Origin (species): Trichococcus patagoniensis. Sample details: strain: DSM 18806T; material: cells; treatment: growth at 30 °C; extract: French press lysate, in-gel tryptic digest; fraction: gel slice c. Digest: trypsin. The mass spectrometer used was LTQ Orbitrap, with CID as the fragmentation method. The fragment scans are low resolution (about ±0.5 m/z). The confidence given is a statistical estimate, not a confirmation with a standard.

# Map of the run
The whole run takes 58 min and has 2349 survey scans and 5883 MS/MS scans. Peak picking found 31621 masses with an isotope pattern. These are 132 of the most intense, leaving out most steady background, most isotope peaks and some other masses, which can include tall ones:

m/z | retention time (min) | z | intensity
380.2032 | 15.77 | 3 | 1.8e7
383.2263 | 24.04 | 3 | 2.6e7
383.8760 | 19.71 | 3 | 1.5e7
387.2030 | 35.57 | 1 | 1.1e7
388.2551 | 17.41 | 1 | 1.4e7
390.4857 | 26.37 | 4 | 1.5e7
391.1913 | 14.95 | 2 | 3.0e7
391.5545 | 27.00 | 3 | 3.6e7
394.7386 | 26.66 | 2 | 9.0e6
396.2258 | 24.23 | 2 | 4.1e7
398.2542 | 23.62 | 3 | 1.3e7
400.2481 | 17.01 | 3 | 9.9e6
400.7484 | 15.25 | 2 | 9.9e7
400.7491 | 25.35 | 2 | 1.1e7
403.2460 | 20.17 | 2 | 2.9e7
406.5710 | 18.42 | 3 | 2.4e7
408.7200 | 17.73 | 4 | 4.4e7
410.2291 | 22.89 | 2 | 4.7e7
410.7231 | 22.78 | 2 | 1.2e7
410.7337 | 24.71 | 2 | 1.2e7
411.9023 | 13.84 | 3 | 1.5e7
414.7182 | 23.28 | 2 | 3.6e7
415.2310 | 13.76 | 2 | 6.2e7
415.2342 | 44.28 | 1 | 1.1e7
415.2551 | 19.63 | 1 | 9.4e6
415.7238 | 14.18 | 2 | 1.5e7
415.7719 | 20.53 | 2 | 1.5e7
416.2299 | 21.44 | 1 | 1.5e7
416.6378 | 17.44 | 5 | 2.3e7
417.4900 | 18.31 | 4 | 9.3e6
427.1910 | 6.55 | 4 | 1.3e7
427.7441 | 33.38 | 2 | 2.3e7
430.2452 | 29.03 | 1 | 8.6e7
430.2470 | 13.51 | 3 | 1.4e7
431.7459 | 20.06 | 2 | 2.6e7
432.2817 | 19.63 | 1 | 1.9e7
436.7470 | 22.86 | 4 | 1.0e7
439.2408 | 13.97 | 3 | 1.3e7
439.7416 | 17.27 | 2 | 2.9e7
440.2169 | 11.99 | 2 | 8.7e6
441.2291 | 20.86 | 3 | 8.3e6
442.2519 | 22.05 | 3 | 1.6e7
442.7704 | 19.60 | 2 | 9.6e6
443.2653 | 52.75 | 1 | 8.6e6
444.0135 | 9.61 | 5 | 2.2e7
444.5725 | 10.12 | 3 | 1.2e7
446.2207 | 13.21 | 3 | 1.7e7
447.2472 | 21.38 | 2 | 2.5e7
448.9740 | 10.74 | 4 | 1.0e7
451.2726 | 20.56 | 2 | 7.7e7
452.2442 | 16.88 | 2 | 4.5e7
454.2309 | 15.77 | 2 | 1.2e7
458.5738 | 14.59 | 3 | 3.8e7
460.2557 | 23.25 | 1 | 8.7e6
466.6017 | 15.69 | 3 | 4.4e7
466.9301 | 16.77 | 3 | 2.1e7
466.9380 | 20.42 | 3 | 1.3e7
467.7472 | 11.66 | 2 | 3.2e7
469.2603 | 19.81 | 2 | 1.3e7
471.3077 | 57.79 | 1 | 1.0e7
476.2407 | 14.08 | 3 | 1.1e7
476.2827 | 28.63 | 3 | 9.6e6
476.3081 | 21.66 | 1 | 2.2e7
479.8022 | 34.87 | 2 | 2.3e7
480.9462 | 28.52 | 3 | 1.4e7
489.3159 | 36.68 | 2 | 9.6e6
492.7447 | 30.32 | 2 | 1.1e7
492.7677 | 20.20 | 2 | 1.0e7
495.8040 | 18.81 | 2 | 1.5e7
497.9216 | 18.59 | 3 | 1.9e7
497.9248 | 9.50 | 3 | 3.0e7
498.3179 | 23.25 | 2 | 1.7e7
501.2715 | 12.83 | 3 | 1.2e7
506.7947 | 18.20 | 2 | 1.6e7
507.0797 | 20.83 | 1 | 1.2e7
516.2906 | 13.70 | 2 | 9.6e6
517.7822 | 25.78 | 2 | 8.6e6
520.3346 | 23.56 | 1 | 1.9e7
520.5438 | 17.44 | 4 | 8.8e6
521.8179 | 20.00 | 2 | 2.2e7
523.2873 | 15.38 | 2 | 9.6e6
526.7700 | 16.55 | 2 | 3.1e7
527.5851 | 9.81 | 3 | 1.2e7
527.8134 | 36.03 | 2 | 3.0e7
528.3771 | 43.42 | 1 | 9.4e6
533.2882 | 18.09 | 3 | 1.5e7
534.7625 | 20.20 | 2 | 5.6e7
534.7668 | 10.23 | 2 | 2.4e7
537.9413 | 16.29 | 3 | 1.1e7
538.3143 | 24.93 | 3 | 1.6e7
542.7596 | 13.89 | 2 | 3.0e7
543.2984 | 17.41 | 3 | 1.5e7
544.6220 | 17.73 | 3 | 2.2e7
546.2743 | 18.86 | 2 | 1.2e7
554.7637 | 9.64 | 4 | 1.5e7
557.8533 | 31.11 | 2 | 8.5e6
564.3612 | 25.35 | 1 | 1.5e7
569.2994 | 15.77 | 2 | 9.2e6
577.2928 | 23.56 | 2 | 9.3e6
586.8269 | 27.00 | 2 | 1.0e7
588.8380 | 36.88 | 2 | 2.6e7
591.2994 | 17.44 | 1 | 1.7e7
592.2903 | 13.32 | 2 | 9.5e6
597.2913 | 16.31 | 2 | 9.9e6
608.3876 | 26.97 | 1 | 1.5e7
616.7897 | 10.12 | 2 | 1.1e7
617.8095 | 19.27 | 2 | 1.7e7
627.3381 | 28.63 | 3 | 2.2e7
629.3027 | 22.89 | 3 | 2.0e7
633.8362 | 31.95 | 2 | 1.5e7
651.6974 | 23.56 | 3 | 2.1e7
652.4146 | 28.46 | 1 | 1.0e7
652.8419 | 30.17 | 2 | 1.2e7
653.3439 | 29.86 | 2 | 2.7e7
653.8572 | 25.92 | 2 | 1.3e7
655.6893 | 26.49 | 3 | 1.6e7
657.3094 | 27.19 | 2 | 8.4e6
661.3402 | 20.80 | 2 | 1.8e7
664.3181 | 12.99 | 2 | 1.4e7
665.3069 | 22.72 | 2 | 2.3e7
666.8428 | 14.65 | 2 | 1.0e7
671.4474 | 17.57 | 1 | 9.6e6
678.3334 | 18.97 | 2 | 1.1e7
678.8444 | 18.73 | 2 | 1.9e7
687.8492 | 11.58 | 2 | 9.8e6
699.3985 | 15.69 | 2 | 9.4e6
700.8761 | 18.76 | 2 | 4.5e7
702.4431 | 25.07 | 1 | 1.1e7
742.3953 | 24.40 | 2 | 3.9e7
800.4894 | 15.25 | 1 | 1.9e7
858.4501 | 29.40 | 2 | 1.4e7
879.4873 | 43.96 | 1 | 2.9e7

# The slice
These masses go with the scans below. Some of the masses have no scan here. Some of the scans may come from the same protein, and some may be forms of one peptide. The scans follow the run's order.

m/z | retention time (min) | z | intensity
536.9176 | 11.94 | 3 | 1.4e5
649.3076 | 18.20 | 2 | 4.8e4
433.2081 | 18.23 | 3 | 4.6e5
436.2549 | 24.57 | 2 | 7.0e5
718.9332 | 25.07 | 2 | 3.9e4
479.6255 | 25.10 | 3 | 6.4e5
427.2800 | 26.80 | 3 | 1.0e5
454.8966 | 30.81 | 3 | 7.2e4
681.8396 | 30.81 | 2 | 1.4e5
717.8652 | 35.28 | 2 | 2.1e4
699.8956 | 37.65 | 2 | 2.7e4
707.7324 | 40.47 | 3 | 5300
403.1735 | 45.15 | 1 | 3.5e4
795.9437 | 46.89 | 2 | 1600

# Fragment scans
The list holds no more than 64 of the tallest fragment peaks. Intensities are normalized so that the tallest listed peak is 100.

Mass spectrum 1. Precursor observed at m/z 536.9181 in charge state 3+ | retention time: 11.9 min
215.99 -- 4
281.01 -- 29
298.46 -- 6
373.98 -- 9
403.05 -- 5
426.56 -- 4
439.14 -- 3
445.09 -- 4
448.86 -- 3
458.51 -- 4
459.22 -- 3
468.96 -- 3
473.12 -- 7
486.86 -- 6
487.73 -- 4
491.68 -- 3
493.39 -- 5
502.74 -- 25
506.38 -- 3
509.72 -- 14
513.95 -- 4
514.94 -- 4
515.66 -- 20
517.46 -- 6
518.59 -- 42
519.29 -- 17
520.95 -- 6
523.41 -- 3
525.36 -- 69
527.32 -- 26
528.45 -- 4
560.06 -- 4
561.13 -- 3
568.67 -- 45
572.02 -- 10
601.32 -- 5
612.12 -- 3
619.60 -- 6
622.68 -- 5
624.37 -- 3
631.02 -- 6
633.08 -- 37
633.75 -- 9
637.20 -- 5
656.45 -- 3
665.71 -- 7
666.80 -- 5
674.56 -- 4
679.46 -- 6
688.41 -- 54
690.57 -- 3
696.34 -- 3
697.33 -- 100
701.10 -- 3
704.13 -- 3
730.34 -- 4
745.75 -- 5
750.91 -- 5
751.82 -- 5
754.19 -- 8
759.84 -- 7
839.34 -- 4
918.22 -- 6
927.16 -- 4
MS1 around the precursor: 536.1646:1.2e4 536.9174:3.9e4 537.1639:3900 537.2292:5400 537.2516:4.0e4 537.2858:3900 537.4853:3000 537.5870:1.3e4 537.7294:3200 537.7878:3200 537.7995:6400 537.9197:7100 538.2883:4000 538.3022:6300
Peak identities: 473.12 b4 | 568.67 y10++ | 633.08 y11++ | 688.41 b12++ | 697.33 y12++ | 754.19 y13++
Best match: TNQEAM(ox)LTM(ox)SHVSK (99%)

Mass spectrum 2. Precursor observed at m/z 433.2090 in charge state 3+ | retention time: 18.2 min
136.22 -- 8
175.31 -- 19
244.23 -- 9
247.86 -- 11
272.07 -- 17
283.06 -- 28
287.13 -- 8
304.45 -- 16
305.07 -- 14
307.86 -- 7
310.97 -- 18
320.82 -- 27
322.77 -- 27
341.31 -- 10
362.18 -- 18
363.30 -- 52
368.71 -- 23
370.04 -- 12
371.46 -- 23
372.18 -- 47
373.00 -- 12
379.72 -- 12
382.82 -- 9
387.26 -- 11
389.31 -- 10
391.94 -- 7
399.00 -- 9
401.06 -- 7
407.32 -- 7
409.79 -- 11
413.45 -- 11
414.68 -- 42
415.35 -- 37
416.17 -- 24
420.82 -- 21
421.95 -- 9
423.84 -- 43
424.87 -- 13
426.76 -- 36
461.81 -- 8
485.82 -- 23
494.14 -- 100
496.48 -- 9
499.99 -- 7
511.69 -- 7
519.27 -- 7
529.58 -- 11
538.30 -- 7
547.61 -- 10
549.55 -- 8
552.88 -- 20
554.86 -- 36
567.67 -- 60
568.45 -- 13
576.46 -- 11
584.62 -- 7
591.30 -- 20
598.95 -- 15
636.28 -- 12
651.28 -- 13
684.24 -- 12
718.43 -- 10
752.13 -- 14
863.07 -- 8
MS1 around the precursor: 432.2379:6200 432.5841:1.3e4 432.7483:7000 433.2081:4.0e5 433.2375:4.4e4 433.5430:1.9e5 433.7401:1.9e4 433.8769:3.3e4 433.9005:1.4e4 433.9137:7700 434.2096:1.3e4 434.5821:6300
Peak identities: 272.07 y2 | 283.06 a2 | 307.86 y5++ | 310.97 b2 | 363.30 y6-H2O++ | 372.18 y6++ | 494.14 y8++ | 554.86 b4 | 567.67 y9++ | 684.24 b5
Best match: YFEDEKDVPR (99%)

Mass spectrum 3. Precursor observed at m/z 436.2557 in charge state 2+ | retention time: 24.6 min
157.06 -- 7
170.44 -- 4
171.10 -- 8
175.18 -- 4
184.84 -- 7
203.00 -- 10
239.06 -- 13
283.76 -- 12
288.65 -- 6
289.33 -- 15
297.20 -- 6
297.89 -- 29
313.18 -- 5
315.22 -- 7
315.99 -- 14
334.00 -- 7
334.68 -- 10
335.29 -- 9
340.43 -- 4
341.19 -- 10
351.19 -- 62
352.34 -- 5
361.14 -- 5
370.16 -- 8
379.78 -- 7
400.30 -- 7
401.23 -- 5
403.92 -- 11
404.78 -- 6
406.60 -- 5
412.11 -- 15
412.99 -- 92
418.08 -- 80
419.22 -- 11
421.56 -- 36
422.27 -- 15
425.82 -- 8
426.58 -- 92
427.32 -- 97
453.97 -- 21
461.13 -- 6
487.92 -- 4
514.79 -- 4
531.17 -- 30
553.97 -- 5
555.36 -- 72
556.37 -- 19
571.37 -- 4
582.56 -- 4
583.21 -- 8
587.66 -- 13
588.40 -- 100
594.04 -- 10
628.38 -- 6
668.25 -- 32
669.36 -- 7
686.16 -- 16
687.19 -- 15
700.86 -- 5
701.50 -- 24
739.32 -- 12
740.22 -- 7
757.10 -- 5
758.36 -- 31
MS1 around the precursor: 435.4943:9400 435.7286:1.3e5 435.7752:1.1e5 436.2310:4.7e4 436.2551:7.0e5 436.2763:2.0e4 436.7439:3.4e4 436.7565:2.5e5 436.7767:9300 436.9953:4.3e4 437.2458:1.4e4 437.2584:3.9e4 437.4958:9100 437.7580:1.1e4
Peak identities: 157.06 y1-H2O | 171.10 b2 | 175.18 y1 | 289.33 y2 | 313.18 a4 | 341.19 b4 | 351.19 y6++ | 418.08 y3 | 419.22 y3 13C | 427.32 precursor-H2O++ | 531.17 y4 | 583.21 b6 | 588.40 y5 | 701.50 y6 | 758.36 y7
Best match: LGLGLENR (99%)

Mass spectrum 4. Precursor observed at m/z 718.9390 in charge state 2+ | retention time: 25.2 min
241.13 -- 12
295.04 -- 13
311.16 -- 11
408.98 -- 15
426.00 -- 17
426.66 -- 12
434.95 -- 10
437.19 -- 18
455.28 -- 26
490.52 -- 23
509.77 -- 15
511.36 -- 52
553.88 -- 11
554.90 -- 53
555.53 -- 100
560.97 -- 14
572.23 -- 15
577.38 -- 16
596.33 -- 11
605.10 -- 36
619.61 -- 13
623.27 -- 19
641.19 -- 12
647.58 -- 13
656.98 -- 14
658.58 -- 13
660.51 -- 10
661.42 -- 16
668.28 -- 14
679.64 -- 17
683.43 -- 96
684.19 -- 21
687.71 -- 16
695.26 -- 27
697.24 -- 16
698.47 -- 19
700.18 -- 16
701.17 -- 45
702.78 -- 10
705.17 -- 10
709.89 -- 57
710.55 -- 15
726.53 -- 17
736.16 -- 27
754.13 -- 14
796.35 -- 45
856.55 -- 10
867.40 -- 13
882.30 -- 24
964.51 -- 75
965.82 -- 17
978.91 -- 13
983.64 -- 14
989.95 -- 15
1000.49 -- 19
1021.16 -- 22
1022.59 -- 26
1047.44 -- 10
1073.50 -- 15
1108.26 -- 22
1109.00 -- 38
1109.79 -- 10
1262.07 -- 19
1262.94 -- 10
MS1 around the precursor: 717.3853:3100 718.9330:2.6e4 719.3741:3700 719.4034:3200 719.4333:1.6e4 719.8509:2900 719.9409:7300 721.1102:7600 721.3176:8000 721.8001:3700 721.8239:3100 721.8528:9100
Peak identities: 511.36 y10++ | 555.53 y5 | 641.19 b8 | 668.28 y14++ | 683.43 y6 | 709.89 precursor-H2O++ | 736.16 b9-H2O | 754.13 b9 | 796.35 y7 | 867.40 y8 | 882.30 b10 | 964.51 y9
Best match: TGGLSGPAIKPVAIR (99%)

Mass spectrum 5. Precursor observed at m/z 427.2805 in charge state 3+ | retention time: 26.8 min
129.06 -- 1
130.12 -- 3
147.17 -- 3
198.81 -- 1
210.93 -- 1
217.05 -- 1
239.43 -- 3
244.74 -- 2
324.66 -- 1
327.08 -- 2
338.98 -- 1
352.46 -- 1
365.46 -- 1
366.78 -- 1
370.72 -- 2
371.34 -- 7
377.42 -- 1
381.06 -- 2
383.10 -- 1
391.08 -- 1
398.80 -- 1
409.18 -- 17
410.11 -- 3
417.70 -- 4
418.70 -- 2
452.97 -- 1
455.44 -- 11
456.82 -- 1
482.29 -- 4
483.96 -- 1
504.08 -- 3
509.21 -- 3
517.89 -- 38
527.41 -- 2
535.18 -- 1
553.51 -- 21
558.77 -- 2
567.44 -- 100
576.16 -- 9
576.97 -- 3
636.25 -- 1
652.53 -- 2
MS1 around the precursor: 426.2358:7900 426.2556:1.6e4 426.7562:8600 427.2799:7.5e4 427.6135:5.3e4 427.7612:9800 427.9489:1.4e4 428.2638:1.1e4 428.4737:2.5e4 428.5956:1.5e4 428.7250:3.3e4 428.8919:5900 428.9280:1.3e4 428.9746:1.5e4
Peak identities: 130.12 y1-NH3 | 147.17 y1 | 371.34 b3 | 455.44 y8++ | 482.29 b8++ | 504.08 y9-H2O++ | 517.89 b9++ | 553.51 y10-H2O++ | 567.44 b10++
Best match: RVDLIRPLAVK (99%)

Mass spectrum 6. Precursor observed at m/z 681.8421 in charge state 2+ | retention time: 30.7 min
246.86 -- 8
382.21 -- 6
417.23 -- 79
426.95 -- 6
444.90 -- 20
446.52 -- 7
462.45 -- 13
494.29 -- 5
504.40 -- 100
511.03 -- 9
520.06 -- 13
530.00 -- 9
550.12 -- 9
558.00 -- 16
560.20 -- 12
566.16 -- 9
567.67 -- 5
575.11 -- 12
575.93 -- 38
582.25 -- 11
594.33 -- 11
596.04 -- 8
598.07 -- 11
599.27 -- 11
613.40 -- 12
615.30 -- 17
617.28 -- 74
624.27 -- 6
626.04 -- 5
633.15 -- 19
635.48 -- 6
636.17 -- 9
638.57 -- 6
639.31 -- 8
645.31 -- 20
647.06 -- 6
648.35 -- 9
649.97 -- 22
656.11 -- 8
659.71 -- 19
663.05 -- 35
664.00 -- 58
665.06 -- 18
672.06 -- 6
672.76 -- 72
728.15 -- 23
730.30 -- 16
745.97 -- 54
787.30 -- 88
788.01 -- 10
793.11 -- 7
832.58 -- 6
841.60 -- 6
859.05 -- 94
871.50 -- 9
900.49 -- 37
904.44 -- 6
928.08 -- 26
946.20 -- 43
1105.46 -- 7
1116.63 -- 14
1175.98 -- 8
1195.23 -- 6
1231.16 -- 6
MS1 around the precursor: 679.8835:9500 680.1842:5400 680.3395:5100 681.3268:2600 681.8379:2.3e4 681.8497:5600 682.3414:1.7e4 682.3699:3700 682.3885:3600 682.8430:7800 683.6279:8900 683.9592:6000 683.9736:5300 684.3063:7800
Peak identities: 246.86 b2 | 417.23 y4 | 444.90 b4-H2O | 504.40 y5 | 558.00 b5-H2O | 575.93 b5 | 599.27 y6-H2O | 617.28 y6 | 633.15 b6 | 672.76 precursor-H2O++ | 728.15 b7-H2O | 730.30 y7 | 787.30 y8 | 900.49 y9 | 946.20 b9 | 1116.63 y11
Best match: MDSEIGLLSGGQR (99%)

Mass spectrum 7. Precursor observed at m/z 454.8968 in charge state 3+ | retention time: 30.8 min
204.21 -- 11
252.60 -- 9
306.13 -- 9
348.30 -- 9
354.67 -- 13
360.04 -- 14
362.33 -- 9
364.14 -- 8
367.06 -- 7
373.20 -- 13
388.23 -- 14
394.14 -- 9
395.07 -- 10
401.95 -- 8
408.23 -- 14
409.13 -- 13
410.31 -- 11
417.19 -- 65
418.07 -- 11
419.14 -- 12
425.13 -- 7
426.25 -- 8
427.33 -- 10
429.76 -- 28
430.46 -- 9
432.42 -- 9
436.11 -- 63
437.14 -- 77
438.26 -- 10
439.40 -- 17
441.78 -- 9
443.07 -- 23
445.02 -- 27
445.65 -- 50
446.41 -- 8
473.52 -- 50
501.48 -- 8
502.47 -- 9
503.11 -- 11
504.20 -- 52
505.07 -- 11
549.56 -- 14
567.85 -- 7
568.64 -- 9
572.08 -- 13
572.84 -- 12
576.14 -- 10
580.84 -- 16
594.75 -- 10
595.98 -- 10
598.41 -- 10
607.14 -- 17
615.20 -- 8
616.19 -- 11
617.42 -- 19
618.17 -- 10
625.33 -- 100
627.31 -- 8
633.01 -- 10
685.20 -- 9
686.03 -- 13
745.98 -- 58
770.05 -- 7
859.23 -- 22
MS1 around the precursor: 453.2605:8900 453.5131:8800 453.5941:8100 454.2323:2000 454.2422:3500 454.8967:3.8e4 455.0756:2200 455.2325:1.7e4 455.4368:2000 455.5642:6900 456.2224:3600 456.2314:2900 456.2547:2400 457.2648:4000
The same neutral mass as scan 6, at another charge and at about the same time. The peaks in common include that scan's b5, b6, y4, y5 and y6.
Peak identities: 360.04 y3 | 394.14 y8++ | 417.19 y4 | 418.07 y4 13C | 430.46 b8++ | 445.02 b4-H2O | 473.52 b9++ | 502.47 b10++ | 504.20 y5 | 505.07 y5 13C | 576.14 b5 | 594.75 b12++ | 615.20 b6-H2O | 616.19 y12++ | 617.42 y6 | 633.01 b6 | 859.23 b8
Best match: MDSEIGLLSGGQR (99%)

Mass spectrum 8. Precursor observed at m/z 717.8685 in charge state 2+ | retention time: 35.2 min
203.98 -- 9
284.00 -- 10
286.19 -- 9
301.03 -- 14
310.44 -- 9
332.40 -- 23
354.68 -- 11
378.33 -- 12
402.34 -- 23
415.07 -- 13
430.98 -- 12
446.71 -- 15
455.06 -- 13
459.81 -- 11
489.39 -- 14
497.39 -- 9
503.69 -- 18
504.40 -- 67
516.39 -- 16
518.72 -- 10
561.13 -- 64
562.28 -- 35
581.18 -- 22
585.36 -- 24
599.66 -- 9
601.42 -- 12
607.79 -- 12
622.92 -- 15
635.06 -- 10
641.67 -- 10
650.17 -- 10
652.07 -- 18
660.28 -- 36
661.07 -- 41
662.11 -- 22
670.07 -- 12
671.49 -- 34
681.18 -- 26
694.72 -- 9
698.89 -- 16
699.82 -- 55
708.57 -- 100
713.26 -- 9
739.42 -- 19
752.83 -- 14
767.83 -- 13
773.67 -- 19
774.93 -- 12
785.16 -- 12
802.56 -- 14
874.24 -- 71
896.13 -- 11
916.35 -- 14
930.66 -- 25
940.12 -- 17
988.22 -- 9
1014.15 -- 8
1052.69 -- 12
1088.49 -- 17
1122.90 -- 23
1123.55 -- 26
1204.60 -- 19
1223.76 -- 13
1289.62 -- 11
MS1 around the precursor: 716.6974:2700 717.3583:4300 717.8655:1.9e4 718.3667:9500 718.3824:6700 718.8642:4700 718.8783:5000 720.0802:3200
Peak identities: 203.98 y2 | 284.00 b3-NH3 | 301.03 b3 | 430.98 b4-NH3 | 504.40 y6 | 561.13 y7 or b5 | 660.28 y8 | 708.57 precursor-H2O++ | 874.24 y10 | 988.22 b10
Best match: QGDFITLVGGN(deam)GAGK (95%)

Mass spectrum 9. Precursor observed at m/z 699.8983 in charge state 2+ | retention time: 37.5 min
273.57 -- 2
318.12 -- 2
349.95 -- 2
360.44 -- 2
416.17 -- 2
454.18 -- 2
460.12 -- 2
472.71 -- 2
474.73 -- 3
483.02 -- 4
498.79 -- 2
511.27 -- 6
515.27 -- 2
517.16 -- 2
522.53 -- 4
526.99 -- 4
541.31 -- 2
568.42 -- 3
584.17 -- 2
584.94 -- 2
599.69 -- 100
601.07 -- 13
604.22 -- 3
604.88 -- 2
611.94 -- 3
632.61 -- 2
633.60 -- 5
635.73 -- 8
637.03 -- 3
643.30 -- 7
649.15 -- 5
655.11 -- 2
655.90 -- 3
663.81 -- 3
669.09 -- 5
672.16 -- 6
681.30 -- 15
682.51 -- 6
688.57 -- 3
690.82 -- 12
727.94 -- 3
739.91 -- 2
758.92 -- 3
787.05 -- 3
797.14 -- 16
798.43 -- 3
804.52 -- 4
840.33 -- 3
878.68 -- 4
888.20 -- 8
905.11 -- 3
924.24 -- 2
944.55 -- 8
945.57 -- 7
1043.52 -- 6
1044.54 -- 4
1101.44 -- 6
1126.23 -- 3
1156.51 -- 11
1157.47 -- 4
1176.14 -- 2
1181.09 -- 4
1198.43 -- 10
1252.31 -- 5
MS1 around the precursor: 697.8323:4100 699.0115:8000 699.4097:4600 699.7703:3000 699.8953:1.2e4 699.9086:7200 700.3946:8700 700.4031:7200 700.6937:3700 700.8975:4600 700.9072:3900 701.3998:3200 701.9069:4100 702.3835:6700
Peak identities: 460.12 y4 | 483.02 a5 | 511.27 b5 | 584.17 a6 | 599.69 y11++ | 655.11 y6-NH3 | 672.16 y6 | 690.82 precursor-H2O++ | 840.33 b8 | 888.20 y8 | 1101.44 y10 | 1198.43 y11 | 1252.31 b12
Best match: LSPNVTDIVEIAK (99%)

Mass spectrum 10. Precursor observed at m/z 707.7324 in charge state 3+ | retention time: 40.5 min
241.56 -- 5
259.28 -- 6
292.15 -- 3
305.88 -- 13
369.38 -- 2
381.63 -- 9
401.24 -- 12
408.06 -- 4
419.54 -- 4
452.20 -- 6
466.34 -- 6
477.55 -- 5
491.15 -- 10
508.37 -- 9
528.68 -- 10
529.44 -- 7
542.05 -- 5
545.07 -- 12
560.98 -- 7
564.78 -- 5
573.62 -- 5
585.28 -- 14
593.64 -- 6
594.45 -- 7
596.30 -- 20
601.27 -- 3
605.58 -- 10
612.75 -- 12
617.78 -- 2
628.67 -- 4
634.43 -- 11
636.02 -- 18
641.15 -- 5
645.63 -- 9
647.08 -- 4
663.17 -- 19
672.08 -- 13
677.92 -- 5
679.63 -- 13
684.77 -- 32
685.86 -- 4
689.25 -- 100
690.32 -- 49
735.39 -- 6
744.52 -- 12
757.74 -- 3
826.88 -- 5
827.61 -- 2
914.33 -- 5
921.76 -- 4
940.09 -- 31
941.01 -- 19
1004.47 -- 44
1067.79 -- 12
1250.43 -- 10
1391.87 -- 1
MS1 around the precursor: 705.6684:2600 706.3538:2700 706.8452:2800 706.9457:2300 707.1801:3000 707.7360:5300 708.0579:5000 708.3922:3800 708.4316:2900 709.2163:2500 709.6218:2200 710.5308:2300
Peak identities: none
Best match: no peptide assigned

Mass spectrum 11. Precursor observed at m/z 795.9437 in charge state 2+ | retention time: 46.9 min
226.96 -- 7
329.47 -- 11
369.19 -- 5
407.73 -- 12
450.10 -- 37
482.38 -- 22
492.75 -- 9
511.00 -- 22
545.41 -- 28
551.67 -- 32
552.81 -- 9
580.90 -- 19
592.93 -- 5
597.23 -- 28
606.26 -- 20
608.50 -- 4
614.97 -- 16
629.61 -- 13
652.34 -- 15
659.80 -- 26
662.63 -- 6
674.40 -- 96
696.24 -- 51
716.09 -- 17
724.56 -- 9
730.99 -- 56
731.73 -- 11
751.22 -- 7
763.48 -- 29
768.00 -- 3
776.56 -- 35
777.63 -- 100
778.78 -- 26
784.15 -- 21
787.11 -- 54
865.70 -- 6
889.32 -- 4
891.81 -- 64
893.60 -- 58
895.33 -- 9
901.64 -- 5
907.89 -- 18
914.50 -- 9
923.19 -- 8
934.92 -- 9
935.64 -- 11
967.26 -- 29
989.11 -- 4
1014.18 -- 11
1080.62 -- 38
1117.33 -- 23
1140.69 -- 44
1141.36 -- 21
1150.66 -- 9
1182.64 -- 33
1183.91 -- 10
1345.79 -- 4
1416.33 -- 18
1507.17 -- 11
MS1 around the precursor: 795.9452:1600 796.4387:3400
Peak identities: 226.96 b3-NH3 | 450.10 y4 | 511.00 b6 | 597.23 y5 | 606.26 b7-H2O | 674.40 y13++ | 696.24 y6 | 751.22 y15-H2O++ | 787.11 precursor-H2O++ | 895.33 b10 | 967.26 y9 | 1080.62 y10 | 1141.36 b12 | 1345.79 b14
Best match: AATPGLLTAVVFGM(ox)AR (99%)

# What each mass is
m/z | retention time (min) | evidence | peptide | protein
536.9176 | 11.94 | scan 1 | TNQEAM(ox)LTM(ox)SHVSK | Putative ABC transport system ATP-binding protein (A0A2T5IL53)
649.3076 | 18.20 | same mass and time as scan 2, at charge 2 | YFEDEKDVPR | Glucosamine-6-phosphate deaminase (A0A2T5ICR2)
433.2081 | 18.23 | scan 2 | YFEDEKDVPR | Glucosamine-6-phosphate deaminase (A0A2T5ICR2)
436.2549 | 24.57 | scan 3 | LGLGLENR | Putative ABC transport system ATP-binding protein (A0A2T5IL53)
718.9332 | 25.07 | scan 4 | TGGLSGPAIKPVAIR | pyrD
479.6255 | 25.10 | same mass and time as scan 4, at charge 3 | TGGLSGPAIKPVAIR | pyrD
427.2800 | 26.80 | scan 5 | RVDLIRPLAVK | Aryl-alcohol dehydrogenase-like predicted oxidoreductase (A0A2T5I8X1)
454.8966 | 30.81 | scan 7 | MDSEIGLLSGGQR | Putative ABC transport system ATP-binding protein (A0A2T5IL53)
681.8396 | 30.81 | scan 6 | MDSEIGLLSGGQR | Putative ABC transport system ATP-binding protein (A0A2T5IL53)
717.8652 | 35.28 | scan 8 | QGDFITLVGGN(deam)GAGK | Putative ABC transport system ATP-binding protein (A0A2T5IL53)
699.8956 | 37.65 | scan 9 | LSPNVTDIVEIAK | pyrD
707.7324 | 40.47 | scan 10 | unknown | -
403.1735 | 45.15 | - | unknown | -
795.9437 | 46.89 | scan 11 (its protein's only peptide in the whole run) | AATPGLLTAVVFGM(ox)AR | Phosphate transport system permease protein (A0A2T5IMH9) (rests on one peptide)

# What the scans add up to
- Scans 1, 3, 6, 7 and 8: 4 peptides of Putative ABC transport system ATP-binding protein (C8U37_108101, A0A2T5IL53). These scans cover residues 2-15, 37-51 and 140-160 of its 264 residues.
- Scans 4 and 9: 2 peptides of Dihydroorotate dehydrogenase (pyrD, A0A2T5IL19). These scans cover residues 166-178 and 212-226 of its 309 residues.